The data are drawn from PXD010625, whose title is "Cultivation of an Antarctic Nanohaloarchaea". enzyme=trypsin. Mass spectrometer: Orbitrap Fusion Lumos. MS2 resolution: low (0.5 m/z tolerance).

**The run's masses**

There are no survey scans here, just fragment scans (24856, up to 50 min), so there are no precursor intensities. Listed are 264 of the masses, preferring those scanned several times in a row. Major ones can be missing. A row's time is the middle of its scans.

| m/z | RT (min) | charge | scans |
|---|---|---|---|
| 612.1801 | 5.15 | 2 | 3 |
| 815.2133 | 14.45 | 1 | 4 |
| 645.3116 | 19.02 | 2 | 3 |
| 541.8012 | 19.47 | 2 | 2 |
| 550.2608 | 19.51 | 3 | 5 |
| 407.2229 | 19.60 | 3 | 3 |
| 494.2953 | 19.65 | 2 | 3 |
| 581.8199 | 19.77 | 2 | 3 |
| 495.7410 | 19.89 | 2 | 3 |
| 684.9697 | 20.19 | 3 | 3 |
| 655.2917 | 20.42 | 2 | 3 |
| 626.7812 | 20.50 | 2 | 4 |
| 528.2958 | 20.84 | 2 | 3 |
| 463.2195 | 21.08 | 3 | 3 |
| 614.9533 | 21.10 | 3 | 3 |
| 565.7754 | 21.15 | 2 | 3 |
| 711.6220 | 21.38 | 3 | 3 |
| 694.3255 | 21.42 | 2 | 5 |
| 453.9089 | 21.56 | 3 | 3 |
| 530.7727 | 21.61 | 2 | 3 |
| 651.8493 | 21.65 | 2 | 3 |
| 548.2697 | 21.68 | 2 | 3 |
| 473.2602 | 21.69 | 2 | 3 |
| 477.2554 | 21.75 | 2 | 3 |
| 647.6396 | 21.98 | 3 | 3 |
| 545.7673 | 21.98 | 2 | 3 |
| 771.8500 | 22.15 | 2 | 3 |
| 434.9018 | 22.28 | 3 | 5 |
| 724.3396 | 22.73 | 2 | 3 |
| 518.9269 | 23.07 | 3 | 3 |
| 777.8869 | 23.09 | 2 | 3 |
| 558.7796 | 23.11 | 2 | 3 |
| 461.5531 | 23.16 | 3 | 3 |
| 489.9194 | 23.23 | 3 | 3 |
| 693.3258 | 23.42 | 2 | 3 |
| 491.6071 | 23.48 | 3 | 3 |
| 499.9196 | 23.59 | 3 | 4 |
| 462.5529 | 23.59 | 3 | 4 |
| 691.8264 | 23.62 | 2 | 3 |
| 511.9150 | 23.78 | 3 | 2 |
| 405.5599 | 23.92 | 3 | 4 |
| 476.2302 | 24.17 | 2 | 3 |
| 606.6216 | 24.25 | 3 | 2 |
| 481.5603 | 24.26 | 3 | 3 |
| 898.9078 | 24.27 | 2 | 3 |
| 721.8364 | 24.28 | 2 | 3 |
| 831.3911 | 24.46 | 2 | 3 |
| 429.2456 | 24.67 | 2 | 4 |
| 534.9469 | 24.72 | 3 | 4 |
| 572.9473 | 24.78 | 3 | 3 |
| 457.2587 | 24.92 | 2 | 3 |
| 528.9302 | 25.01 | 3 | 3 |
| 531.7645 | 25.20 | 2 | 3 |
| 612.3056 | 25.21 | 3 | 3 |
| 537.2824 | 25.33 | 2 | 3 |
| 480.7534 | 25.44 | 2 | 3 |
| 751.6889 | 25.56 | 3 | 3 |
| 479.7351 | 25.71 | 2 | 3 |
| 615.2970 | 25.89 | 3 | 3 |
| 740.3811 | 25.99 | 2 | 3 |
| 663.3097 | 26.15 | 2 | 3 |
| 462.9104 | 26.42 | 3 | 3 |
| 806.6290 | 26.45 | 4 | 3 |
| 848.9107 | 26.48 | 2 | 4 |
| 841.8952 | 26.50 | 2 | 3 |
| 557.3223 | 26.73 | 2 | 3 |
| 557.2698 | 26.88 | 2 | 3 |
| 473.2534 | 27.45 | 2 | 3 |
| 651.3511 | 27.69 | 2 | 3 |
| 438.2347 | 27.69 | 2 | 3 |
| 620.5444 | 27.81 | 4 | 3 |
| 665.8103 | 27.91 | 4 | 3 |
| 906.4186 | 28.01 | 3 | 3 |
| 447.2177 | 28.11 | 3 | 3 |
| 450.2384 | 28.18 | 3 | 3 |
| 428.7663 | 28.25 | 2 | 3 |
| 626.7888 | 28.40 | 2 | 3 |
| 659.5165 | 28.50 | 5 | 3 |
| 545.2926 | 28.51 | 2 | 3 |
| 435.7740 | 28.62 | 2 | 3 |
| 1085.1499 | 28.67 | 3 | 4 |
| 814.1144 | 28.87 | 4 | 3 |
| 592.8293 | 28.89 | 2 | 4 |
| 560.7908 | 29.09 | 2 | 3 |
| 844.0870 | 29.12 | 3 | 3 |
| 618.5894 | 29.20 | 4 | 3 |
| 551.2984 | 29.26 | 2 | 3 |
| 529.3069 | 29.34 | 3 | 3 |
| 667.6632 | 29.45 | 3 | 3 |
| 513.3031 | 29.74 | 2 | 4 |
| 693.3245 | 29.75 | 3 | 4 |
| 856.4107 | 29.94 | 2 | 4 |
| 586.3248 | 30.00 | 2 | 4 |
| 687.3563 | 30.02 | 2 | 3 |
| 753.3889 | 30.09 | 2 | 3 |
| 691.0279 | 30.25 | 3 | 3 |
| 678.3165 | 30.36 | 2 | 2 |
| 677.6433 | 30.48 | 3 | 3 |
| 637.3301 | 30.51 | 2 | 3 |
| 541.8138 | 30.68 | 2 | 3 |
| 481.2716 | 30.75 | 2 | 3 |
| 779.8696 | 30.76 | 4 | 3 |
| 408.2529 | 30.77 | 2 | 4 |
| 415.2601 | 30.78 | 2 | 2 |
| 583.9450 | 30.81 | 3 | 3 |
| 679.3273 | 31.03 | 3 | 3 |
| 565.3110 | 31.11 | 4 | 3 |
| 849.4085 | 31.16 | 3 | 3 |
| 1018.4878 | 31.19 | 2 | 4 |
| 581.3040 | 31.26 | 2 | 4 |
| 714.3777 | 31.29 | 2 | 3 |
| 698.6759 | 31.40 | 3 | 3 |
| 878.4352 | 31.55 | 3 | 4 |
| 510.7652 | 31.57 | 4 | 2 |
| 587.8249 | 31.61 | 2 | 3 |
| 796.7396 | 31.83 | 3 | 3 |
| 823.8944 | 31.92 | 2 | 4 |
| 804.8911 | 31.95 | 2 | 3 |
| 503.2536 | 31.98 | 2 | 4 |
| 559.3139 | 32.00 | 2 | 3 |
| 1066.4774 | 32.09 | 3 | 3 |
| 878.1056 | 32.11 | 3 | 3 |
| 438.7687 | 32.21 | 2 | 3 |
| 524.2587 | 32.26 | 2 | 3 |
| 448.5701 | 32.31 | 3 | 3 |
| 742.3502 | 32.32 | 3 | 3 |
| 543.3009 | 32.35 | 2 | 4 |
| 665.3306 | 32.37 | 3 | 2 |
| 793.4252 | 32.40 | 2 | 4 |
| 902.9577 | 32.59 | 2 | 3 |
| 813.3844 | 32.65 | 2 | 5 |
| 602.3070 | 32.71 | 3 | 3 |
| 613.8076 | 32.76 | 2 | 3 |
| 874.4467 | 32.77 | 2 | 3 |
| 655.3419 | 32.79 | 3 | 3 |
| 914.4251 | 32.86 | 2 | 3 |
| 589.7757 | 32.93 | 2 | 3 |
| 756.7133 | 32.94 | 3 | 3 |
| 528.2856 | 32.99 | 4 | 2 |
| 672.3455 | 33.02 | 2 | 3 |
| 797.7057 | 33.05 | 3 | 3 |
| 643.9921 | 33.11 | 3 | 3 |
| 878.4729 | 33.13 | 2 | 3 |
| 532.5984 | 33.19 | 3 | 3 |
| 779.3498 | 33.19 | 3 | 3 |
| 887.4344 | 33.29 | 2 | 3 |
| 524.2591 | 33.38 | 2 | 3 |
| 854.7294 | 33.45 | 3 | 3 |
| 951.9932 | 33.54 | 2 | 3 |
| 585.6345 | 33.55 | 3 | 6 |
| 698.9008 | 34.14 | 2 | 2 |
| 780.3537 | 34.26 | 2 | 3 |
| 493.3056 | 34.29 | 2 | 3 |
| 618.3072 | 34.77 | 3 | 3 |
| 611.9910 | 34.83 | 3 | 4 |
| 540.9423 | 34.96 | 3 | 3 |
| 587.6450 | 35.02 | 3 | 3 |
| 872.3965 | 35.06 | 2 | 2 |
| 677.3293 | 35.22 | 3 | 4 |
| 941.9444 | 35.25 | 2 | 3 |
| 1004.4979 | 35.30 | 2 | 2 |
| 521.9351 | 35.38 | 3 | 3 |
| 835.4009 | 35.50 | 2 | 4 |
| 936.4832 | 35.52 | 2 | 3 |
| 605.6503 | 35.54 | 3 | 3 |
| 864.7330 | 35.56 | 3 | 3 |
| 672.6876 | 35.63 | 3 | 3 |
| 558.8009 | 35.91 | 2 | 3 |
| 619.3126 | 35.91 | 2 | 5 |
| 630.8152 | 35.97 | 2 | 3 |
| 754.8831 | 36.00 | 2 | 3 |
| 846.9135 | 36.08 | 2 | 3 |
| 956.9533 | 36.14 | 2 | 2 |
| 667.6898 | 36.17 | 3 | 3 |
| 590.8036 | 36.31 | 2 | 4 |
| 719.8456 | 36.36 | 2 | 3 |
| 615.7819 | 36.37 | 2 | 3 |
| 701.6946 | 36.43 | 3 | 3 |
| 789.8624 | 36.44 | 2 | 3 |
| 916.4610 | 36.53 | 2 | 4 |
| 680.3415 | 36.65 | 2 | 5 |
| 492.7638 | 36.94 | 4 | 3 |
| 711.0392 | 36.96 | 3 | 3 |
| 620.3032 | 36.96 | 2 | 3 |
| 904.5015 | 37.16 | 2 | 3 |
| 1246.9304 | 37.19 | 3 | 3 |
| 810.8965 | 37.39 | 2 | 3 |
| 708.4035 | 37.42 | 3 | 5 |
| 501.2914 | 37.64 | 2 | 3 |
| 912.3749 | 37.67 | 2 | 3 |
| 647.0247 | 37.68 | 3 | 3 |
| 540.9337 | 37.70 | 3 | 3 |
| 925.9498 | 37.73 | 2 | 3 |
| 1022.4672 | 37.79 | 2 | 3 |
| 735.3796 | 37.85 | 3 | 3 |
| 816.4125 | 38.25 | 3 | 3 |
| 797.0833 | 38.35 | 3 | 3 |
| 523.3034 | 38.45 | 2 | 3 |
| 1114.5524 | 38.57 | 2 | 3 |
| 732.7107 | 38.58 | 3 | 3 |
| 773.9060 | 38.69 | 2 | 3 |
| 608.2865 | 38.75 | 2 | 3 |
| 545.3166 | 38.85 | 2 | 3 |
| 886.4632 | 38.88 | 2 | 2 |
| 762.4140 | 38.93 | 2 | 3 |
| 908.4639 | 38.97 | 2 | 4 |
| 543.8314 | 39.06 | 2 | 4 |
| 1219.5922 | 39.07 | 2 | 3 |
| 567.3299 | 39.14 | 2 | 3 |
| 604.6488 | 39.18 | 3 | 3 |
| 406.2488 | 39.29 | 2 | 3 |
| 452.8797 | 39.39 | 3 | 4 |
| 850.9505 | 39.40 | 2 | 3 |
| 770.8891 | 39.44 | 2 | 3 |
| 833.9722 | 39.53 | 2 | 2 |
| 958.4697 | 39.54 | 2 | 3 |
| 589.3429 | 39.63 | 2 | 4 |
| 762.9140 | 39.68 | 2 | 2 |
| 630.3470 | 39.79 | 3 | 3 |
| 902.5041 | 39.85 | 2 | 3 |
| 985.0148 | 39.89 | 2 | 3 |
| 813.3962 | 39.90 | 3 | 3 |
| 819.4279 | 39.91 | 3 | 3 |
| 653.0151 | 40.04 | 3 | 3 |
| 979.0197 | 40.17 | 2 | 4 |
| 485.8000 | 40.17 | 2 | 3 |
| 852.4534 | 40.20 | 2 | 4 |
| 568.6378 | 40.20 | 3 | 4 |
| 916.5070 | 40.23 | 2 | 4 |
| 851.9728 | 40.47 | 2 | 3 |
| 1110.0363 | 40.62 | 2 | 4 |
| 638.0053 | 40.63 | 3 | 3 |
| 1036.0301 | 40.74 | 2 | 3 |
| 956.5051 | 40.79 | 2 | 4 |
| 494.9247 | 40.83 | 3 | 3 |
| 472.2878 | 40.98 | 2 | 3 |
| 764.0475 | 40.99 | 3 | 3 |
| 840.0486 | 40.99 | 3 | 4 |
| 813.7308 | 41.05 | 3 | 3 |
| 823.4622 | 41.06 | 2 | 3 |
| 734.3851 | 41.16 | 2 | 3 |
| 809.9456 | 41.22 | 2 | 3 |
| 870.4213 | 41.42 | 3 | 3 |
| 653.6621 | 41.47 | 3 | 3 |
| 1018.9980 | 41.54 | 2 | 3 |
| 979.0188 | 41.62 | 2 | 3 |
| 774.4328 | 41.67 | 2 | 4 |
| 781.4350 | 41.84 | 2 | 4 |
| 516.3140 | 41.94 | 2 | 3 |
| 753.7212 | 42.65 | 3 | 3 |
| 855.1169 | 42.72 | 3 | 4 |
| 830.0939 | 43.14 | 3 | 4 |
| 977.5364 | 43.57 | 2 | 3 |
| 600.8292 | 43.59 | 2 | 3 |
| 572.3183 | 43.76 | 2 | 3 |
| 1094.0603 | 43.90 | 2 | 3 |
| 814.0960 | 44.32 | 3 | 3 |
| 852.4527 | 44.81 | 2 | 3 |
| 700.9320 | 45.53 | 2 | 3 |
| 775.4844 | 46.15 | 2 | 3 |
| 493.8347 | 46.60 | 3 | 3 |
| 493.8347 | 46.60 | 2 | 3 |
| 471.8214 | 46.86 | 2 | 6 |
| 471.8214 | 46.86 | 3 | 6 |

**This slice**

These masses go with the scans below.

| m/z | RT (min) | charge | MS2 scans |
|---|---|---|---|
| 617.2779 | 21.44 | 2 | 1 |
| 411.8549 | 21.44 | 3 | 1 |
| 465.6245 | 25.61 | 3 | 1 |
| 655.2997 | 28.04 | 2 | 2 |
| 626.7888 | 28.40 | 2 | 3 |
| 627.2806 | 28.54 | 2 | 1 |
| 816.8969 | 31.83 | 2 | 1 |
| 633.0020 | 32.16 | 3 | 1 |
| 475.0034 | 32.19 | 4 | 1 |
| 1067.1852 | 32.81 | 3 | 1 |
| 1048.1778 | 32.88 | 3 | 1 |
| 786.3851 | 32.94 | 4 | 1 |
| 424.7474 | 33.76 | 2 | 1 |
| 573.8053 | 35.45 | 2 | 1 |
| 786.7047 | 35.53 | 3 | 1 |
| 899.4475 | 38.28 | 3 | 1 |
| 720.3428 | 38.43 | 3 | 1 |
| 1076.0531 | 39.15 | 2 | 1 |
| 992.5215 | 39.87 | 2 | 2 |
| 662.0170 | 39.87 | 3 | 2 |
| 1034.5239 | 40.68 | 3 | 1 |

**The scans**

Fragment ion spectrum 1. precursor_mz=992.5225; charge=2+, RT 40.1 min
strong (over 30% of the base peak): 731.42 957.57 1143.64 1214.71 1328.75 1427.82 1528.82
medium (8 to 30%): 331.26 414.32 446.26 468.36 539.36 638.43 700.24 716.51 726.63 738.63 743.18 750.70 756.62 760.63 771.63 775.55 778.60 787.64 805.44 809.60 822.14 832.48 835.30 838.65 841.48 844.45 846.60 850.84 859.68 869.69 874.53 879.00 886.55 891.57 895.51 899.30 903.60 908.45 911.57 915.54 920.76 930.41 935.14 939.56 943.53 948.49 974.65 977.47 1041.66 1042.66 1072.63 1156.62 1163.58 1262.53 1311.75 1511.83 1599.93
Best candidate: ALEAATVNAADLLGLDDVGR
Confidence in the match: firm
Assigned peaks: y3+ 331.26; y4+ 446.26; y7+ 731.42; y8+ 844.45; y9+ 957.57; y10+ 1072.63; y11+ 1143.64; y12+ 1214.71; y13+ 1328.75; y14+ 1427.82; y15+ 1528.82; y16+ 1599.93; b9+ 841.48; y9-H2O+ 939.56; y13-NH3+ 1311.75; y15-NH3+ 1511.83; b6-H2O+ 539.36; b7-H2O+ 638.43; b10-NH3+ 895.51

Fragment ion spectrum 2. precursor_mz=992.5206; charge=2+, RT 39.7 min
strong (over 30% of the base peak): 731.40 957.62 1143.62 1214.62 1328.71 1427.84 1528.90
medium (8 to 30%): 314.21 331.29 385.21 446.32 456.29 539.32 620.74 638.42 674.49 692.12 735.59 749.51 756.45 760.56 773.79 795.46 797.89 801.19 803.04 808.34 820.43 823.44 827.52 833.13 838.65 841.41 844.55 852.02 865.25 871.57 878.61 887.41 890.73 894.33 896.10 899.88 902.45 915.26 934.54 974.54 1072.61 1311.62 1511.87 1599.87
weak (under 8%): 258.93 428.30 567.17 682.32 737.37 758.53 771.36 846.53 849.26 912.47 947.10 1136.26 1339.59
Same precursor as scan 1 and at about the same time. Recurring here: scan 1's y9+, y10+, y11+, y12+, y13+, y14+, y15+ and y16+.
Best candidate: ALEAATVNAADLLGLDDVGR
Confidence in the match: firm
Assigned peaks: y3+ 331.29; y4+ 446.32; y6+ 674.49; y7+ 731.40; y8+ 844.55; y9+ 957.62; y10+ 1072.61; y11+ 1143.62; y12+ 1214.62; y13+ 1328.71; y14+ 1427.84; y15+ 1528.90; y16+ 1599.87; b3+ 314.21; b4+ 385.21; b5+ 456.29; b9+ 841.41; b10+ 912.47; y15-NH3+ 1511.87; b6-H2O+ 539.32; b7-H2O+ 638.42; b9-H2O+ 823.44

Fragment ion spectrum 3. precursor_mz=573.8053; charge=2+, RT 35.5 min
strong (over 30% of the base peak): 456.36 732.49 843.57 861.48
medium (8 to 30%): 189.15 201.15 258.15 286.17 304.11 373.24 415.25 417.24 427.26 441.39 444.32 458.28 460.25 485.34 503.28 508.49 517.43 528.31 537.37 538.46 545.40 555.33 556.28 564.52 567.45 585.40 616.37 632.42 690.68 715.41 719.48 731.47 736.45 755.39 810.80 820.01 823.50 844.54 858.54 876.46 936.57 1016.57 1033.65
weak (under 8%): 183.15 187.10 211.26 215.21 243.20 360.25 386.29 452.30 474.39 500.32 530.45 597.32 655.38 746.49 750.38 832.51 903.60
Best candidate: DGIEFEPLVK
Confidence in the match: good
Assigned peaks: y4+ 456.36; y5+ 585.40; y6+ 732.49; y7+ 861.48; b3+ 286.17; b4+ 415.25; y6-NH3+ 715.41; a3+ 258.15

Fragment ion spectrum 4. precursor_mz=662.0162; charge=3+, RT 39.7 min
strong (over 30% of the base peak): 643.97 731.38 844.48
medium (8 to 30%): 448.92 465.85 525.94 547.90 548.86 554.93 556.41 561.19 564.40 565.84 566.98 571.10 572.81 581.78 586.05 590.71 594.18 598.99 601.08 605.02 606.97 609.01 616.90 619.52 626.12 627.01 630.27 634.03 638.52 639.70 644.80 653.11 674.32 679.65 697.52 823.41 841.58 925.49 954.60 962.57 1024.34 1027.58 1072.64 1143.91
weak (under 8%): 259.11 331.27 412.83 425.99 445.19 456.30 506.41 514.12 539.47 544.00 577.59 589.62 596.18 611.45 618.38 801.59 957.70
The same neutral mass as scan 2, in a different charge state and at about the same time. Recurring here: scan 2's b5+, b9+, y3+, y6+, y7+, y8+, y9+ and y10+.
Best candidate: ALEAATVNAADLLGLDDVGR
Confidence in the match: good
Assigned peaks: y3+ 331.27; y5+ 561.19; y6+ 674.32; y7+ 731.38; y8+ 844.48; y9+ 957.70; y10+ 1072.64; b5+ 456.30; b9+ 841.58; b11+ 1027.58; b11++ 514.12; b12++ 571.10; y12-H2O++ 598.99; b9-H2O+ 823.41; b13-H2O++ 618.38

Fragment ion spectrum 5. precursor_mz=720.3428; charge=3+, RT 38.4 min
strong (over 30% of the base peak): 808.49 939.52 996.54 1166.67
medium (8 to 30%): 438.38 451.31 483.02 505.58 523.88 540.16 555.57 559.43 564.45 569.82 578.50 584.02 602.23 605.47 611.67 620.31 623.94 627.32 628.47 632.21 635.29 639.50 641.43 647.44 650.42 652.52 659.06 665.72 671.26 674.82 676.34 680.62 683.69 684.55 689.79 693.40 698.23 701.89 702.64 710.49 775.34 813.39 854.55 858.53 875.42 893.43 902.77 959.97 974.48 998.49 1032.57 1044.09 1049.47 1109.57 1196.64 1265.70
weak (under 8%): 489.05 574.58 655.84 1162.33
Best candidate: NAN(deam)GEAYATVGIGMDELYLR isolated at M+1
Confidence in the match: fair
Next best: N(deam)ANGEAYATVGIGMDELYLR isolated at M+1 (speculative)
Assigned peaks, taking the likeliest candidate: y3+ 451.31; y4+ 564.45; y5+ 693.40; y6+ 808.49; y7+ 939.52; y8+ 996.54; y9+ 1109.57; y10+ 1166.67; y10++ 584.02; y11+ 1265.70; b9+ 893.43; b11+ 1049.47; b17++ 854.55; b8-NH3+ 775.34; b9-H2O+ 875.42; b10-H2O+ 974.48

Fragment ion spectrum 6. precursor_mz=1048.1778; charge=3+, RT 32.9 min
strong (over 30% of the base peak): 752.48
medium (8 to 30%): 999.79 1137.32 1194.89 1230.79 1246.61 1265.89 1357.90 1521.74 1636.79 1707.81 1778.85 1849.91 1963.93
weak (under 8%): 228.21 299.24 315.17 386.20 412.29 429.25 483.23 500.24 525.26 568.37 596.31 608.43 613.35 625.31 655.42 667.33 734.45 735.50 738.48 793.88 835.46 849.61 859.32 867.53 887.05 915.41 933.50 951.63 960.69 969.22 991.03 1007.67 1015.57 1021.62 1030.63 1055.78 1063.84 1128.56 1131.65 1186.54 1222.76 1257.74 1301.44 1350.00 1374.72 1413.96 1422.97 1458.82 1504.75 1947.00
Best candidate: INAENAAADFQPANEGRLETYDPPGGIGVR
Confidence in the match: firm
Assigned peaks: y8+ 752.48; y9+ 867.53; y11+ 1131.65; y15++ 793.88; y19++ 999.79; y20++ 1063.84; y21++ 1137.32; y22++ 1194.89; y24++ 1265.89; y25++ 1301.44; y26++ 1357.90; y27++ 1422.97; b2+ 228.21; b3+ 299.24; b6+ 613.35; y8-NH3+ 735.50; b5-NH3+ 525.26; b6-NH3+ 596.31

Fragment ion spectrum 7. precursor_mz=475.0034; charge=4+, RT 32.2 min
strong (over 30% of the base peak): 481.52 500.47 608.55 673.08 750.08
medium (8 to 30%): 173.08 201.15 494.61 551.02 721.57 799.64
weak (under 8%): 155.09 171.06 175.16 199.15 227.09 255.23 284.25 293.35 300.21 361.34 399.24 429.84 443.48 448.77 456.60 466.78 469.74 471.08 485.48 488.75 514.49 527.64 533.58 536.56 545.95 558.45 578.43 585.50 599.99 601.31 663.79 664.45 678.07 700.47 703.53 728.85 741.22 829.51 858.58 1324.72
Best candidate: SLVVGPEDLEHYAGVRR
Confidence in the match: firm
Assigned peaks: y6++ 361.34; y7++ 429.84; y8++ 494.61; y9++ 551.02; y10++ 608.55; y11++ 673.08; y12+++ 481.52; y13++ 750.08; y13+++ 500.47; y14++ 799.64; y14+++ 533.58; b2+ 201.15; b3+ 300.21; y11-H2O++ 663.79; a2+ 173.08; y6+ or y12++ 721.57

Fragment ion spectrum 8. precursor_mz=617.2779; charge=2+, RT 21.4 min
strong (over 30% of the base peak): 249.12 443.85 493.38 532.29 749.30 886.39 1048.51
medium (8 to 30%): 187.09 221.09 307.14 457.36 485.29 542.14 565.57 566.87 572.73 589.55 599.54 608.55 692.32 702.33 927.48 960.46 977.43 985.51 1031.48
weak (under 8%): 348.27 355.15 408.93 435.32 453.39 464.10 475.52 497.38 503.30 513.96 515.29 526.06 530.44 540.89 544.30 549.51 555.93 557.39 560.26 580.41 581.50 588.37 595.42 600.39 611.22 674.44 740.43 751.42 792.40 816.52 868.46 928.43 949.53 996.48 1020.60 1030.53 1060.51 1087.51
Best candidate: TFVHGC(cam)PQC(cam)K
Confidence in the match: firm
Assigned peaks: y2+ 307.14; y3+ 435.32; y4+ 532.29; y5+ 692.32; y6+ 749.30; y7+ 886.39; y7++ 443.85; y8+ 985.51; y8++ 493.38; y9++ 566.87; b2+ 249.12; b3+ 348.27; b4+ 485.29; b6+ 702.33; b8+ 927.48; b9+ 1087.51; y4-NH3+ 515.29; a2+ 221.09; a4+ 457.36; parent-H2O++ 608.55; b8+ isotope 928.43

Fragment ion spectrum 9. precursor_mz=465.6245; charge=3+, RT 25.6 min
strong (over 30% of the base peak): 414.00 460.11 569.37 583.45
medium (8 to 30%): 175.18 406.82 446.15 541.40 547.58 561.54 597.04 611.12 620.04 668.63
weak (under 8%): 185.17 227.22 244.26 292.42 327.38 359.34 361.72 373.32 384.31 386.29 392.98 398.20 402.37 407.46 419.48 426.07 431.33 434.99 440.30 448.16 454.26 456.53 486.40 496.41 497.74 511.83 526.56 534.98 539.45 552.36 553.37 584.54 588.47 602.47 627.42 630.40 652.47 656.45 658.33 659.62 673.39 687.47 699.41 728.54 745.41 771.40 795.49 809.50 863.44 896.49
Best candidate: RAVLESRPIVVR
Confidence in the match: firm
Assigned peaks: y1+ 175.18; y3+ 373.32; y4+ 486.40; y5+ 583.45; y7++ 414.00; y9++ 534.98; y11++ 620.04; b3+ 327.38; b4+ 440.30; b5+ 569.37; b6+ 656.45; b7++ 406.82; b9++ 511.83; b10++ 561.54; a5+ 541.40; b11++ or y11-H2O++ 611.12

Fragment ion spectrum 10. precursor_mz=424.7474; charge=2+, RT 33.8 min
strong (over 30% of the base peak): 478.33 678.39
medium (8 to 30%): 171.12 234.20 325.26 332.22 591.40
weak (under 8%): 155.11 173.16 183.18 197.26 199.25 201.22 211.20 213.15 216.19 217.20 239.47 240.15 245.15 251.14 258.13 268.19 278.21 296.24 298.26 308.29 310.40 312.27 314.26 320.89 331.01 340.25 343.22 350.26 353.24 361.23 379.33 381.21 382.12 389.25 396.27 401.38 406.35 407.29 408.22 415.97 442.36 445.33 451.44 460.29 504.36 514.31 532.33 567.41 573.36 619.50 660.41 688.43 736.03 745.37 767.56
Best candidate: GLSLPFSK
Confidence in the match: firm
Assigned peaks: y2+ 234.20; y3+ 381.21; y4+ 478.33; y5+ 591.40; y6+ 678.39; b2+ 171.12; b3+ 258.13; y2-H2O+ 216.19; y2-NH3+ 217.20; y4-H2O+ 460.29; y5-H2O+ 573.36; y6-H2O+ 660.41; b3-H2O+ 240.15; b4-H2O+ 353.24; y3+ isotope 382.12

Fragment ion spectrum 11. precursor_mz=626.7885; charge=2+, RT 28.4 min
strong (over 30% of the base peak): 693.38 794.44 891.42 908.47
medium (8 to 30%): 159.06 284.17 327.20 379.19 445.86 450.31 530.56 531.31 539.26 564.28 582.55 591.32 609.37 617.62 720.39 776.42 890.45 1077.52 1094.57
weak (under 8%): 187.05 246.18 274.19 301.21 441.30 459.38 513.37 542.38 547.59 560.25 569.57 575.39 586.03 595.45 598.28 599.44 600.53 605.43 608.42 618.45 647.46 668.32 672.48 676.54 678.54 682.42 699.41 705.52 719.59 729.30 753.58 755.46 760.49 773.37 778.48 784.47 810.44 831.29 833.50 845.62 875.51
Best candidate: ASWNTENAGFR
Confidence in the match: firm
Assigned peaks: y3+ 379.19; y4+ 450.31; y5+ 564.28; y6+ 693.38; y7+ 794.44; y8+ 908.47; y9+ 1094.57; y10++ 591.32; b4+ 459.38; b5+ 560.25; y7-H2O+ 776.42; y8-H2O+ 890.45; y8-NH3+ 891.42; y8-H2O++ 445.86; y9-NH3+ 1077.52; y10-H2O++ 582.55; b3-H2O+ 327.20; b4-H2O+ 441.30; b5-H2O+ 542.38; parent-H2O++ 617.62

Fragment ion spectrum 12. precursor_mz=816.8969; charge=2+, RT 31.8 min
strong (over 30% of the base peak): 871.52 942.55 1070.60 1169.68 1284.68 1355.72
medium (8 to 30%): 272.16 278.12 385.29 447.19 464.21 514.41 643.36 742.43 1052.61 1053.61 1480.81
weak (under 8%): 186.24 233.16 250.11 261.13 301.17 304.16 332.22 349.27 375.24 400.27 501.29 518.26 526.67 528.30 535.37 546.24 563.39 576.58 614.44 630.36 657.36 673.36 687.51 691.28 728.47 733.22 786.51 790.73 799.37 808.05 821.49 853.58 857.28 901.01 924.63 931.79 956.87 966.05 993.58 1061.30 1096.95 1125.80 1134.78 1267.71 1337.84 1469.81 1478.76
Best candidate: YNADVQAEVEELPR
Confidence in the match: firm
Assigned peaks: y2+ 272.16; y3+ 385.29; y4+ 514.41; y5+ 643.36; y6+ 742.43; y7+ 871.52; y8+ 942.55; y9+ 1070.60; y10+ 1169.68; y11+ 1284.68; y12+ 1355.72; y13+ 1469.81; b2+ 278.12; b3+ 349.27; b4+ 464.21; b5+ 563.39; b6+ 691.28; y7-H2O+ 853.58; y8-H2O+ 924.63; y9-H2O+ 1052.61; y9-NH3+ 1053.61; y11-NH3+ 1267.71; y12-H2O+ 1337.84; b2-NH3+ 261.13; b3-NH3+ 332.22; b4-NH3+ 447.19; b5-NH3+ 546.24; b6-H2O+ 673.36; a2+ 250.11; a5+ 535.37; parent-H2O++ 808.05

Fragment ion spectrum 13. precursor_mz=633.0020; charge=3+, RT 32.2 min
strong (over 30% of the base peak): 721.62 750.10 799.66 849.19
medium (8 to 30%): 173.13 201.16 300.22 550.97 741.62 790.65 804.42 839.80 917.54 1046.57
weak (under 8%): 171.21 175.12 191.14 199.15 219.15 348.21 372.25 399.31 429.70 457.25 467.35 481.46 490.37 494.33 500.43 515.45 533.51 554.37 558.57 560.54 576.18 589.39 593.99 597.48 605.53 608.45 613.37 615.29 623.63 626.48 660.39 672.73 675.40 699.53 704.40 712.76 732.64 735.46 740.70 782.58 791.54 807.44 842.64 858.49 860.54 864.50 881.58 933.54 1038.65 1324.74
The same neutral mass as scan 7, at another charge and at about the same time. The peaks in common include scan 7's b2+, b3+, y9++, y10++, y13++ and y14++.
Best candidate: SLVVGPEDLEHYAGVRR
Confidence in the match: firm
Assigned peaks: y1+ 175.12; y5+ 558.57; y7+ 858.49; y9++ 550.97; y10++ 608.45; y13++ 750.10; y14++ 799.66; y15++ 849.19; b2+ 201.16; b3+ 300.22; y6-NH3+ 704.40; y14-H2O++ 790.65; a2+ 173.13; y12++ or y6+ 721.62

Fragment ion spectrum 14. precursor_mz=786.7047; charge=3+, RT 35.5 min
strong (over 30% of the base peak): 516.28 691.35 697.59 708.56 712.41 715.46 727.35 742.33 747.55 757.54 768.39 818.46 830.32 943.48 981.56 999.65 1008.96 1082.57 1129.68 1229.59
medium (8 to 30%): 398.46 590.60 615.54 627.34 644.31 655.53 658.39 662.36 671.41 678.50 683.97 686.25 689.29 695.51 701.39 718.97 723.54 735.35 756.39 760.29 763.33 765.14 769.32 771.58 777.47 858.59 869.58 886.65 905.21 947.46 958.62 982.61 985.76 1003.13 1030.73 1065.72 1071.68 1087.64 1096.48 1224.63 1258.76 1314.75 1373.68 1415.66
Best candidate: GKLVDEDEVDEWLDAQGHFR
Confidence in the match: firm
Assigned peaks: y4+ 516.28; y5+ 644.31; y6+ 715.46; y7+ 830.32; y8+ 943.48; y9+ 1129.68; y10+ 1258.76; y11+ 1373.68; y17++ 1030.73; b7+ 757.54; b11+ 1229.59; b11++ 615.54; b12+ 1415.66; b12++ 708.56; b13++ 765.14; y5-NH3+ 627.34; y11-H2O++ 678.50; b10-H2O+ 1082.57

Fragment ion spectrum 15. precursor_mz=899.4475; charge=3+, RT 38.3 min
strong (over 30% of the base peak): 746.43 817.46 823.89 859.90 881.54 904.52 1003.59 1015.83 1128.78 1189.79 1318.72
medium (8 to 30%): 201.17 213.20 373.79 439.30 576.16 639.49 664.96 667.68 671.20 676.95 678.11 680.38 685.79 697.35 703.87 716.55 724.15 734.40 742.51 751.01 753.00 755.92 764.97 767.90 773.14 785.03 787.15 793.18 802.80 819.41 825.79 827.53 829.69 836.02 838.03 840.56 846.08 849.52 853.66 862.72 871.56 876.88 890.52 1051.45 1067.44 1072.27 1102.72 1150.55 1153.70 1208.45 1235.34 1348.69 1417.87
Best candidate: DLPDPEPSLDEAVESVVSAPSTASKR
Confidence in the match: good
Assigned peaks: y7+ 746.43; y8+ 817.46; y9+ 904.52; y10+ 1003.59; y11+ 1102.72; y12+ 1189.79; y13+ 1318.72; y14+ 1417.87; y20++ 1015.83; y22++ 1128.78; y22+++ 753.00; y24+++ 823.89; b11+ 1208.45; a2+ 201.17

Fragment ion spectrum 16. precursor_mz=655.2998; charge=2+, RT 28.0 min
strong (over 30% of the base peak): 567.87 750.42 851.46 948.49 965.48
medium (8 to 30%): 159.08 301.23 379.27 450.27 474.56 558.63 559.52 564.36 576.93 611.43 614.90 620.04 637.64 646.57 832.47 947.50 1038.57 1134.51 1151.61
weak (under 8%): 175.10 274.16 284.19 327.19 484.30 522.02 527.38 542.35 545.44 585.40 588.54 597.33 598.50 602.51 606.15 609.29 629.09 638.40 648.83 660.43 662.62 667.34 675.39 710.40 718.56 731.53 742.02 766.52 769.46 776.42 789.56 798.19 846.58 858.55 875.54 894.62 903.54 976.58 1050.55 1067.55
Relative to scan 11, the neutral mass is about 57.02 Da heavier. Shared peaks include scan 11's y3+, y4+ and y5+. Moved by the same mass, divided by the ion's charge: that scan's y6+ to 750.42, y7+ to 851.46, y8+ to 965.48, y9+ to 1151.61, y10++ to 620.04.
Best candidate: ASWNTE(cam)NAGFR
Confidence in the match: good
Assigned peaks: y1+ 175.10; y3+ 379.27; y4+ 450.27; y5+ 564.36; y6+ 750.42; y7+ 851.46; y8+ 965.48; y9+ 1151.61; y10++ 620.04; y8-H2O+ 947.50; y8-NH3+ 948.49; y9-NH3+ 1134.51; b3-H2O+ 327.19; b5-H2O+ 542.35; a8+ 903.54; parent-H2O++ 646.57

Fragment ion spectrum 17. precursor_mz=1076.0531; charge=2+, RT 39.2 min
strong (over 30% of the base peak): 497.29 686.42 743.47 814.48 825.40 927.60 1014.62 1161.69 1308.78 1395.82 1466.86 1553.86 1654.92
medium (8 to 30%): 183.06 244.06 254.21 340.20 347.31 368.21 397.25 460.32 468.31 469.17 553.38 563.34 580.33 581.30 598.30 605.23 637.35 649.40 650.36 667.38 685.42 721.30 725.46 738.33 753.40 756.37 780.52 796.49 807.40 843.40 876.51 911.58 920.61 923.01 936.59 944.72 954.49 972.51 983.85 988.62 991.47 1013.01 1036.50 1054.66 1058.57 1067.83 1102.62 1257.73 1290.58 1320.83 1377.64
Best candidate: no confident match

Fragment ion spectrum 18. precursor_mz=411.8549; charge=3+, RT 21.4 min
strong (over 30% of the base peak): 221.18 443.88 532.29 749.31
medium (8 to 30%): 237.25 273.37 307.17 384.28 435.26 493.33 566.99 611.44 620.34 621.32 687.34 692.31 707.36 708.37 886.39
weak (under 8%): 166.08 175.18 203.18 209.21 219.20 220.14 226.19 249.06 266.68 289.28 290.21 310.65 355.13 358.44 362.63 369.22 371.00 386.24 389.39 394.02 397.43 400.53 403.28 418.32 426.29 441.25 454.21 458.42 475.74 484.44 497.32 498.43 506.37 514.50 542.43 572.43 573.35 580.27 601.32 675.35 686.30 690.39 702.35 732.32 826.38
Same neutral mass as scan 8, in a different charge state and at about the same time. The peaks in common include that scan's y3+, y4+, y5+, y6+, y7+, y7++, y8++ and y9++.
Best candidate: TFVHGC(cam)PQC(cam)K
Confidence in the match: firm
Assigned peaks: y2+ 307.17; y3+ 435.26; y4+ 532.29; y5+ 692.31; y6+ 749.31; y7+ 886.39; y7++ 443.88; y8++ 493.33; y9++ 566.99; b2+ 249.06; b5+ 542.43; b6+ 702.35; a2+ 221.18

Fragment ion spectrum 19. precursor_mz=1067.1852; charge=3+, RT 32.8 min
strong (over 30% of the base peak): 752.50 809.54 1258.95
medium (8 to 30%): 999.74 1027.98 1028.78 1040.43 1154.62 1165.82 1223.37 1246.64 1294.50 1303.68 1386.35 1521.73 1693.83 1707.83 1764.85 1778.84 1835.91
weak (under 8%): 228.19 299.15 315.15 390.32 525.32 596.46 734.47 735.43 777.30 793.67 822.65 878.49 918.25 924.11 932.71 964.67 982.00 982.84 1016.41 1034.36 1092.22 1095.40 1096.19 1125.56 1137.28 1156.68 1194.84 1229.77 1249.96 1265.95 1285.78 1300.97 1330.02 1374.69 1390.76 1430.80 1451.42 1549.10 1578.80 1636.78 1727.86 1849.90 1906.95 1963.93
Best candidate: INAENAAADFQPANEGRLETYD(cam)PPGGIGVR
Confidence in the match: speculative
Next best: INAENAAADFQPANEGRLE(cam)TYDPPGGIGVR (speculative)
Assigned peaks, taking the likeliest candidate: y8+ 752.50; y13+ 1430.80; y15++ 822.65; y19++ 1027.98; y20++ 1092.22; y21++ 1165.82; y22++ 1223.37; y23++ 1258.95; y24++ 1294.50; y26++ 1386.35; y27++ 1451.42; b2+ 228.19; b3+ 299.15; y8-H2O+ 734.47; y21-H2O++ 1156.68; b5-NH3+ 525.32

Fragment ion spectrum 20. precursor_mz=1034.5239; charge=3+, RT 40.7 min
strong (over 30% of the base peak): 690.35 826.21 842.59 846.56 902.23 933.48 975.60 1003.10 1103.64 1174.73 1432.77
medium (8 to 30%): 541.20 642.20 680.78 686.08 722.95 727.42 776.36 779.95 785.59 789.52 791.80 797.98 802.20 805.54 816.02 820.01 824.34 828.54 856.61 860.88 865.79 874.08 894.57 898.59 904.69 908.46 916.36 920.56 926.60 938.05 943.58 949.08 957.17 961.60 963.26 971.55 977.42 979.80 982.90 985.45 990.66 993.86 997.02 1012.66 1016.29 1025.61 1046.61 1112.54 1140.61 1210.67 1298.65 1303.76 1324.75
Best candidate: VLTTLAEDPSLSAAEAVEEAGLSGVSEAEVR isolated at M+1
Confidence in the match: good
Assigned peaks: y6+ 690.35; y7+ 789.52; y8+ 846.56; y9+ 933.48; y10+ 1046.61; y11+ 1103.64; y12+ 1174.73; y13+ 1303.76; y14+ 1432.77; y16++ 802.20; y18++ 902.23; b11+ 1140.61; b16++ 785.59; b17-H2O++ 826.21; b20-H2O++ 990.66

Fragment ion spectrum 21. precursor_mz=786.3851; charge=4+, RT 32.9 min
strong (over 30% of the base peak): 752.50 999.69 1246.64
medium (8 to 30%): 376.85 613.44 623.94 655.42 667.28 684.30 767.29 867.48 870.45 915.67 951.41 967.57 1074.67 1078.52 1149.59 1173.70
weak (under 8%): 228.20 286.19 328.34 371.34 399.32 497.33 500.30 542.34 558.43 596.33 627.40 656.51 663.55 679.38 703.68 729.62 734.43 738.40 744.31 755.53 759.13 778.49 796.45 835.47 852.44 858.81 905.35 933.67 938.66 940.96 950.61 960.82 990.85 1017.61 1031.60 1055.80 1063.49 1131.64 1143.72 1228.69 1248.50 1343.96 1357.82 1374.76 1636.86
The same neutral mass as scan 6, in a different charge state and at about the same time. Shared peaks include that scan's b2+, b6+, y8+, y9+, y11+, y19++ and y20++.
Best candidate: INAENAAADFQPANEGRLETYDPPGGIGVR
Confidence in the match: firm
Assigned peaks: y6+ 558.43; y7+ 655.42; y7++ 328.34; y8+ 752.50; y8++ 376.85; y9+ 867.48; y11+ 1131.64; y17++ 915.67; y18++ 951.41; y19++ 999.69; y20++ 1063.49; b2+ 228.20; b5+ 542.34; b6+ 613.44; b7+ 684.30; b8+ 755.53; b9+ 870.45; b10+ 1017.61; y8-H2O+ 734.43; b6-NH3+ 596.33; b7-NH3+ 667.28; b8-NH3+ 738.40; b9-H2O+ 852.44; y7+ isotope 656.51

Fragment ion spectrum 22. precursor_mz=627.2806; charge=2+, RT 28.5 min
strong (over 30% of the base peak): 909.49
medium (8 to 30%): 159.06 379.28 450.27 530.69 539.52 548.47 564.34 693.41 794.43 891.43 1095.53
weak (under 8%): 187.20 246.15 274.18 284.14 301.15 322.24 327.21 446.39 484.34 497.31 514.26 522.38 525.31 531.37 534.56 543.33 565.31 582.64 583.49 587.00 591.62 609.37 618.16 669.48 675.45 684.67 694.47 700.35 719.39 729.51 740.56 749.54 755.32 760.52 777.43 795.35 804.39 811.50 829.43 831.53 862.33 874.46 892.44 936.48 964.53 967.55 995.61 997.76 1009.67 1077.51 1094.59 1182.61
Relative to scan 11, the neutral mass is about 0.98 Da heavier. Recurring here: scan 11's y3+, y4+, y5+, y6+ and y7+.
Best candidate: ASWN(deam)TENAGFR
Confidence in the match: good
Assigned peaks: y2+ 322.24; y3+ 379.28; y4+ 450.27; y5+ 564.34; y6+ 693.41; y7+ 794.43; y8+ 909.49; y9+ 1095.53; y9++ 548.47; y10+ 1182.61; b7+ 804.39; y6-H2O+ 675.45; y7-NH3+ 777.43; y8-H2O+ 891.43; y9-H2O+ 1077.51; y9-H2O++ 539.52; b3-H2O+ 327.21; b5-H2O+ 543.33; y5+ isotope 565.31; y6+ isotope 694.47; y7+ isotope 795.35

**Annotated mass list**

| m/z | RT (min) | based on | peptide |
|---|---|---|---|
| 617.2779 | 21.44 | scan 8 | TFVHGC(cam)PQC(cam)K |
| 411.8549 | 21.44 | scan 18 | TFVHGC(cam)PQC(cam)K |
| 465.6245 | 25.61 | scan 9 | RAVLESRPIVVR |
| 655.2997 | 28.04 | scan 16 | ASWNTE(cam)NAGFR |
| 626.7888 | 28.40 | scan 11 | ASWNTENAGFR |
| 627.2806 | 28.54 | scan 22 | ASWN(deam)TENAGFR |
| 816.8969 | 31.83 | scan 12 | YNADVQAEVEELPR |
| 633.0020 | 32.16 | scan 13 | SLVVGPEDLEHYAGVRR |
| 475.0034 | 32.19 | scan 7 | SLVVGPEDLEHYAGVRR |
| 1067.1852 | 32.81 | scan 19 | INAENAAADFQPANEGRLETYD(cam)PPGGIGVR (only a guess) |
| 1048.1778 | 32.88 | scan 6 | INAENAAADFQPANEGRLETYDPPGGIGVR |
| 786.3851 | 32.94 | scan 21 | INAENAAADFQPANEGRLETYDPPGGIGVR |
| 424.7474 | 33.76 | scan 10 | GLSLPFSK |
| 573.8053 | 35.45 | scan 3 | DGIEFEPLVK |
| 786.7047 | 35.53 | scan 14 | GKLVDEDEVDEWLDAQGHFR |
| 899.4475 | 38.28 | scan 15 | DLPDPEPSLDEAVESVVSAPSTASKR |
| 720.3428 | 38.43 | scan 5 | NAN(deam)GEAYATVGIGMDELYLR isolated at M+1 (uncertain) |
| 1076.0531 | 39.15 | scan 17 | no label |
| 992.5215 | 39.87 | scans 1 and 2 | ALEAATVNAADLLGLDDVGR |
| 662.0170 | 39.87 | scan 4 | ALEAATVNAADLLGLDDVGR |
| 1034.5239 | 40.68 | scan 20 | VLTTLAEDPSLSAAEAVEEAGLSGVSEAEVR isolated at M+1 |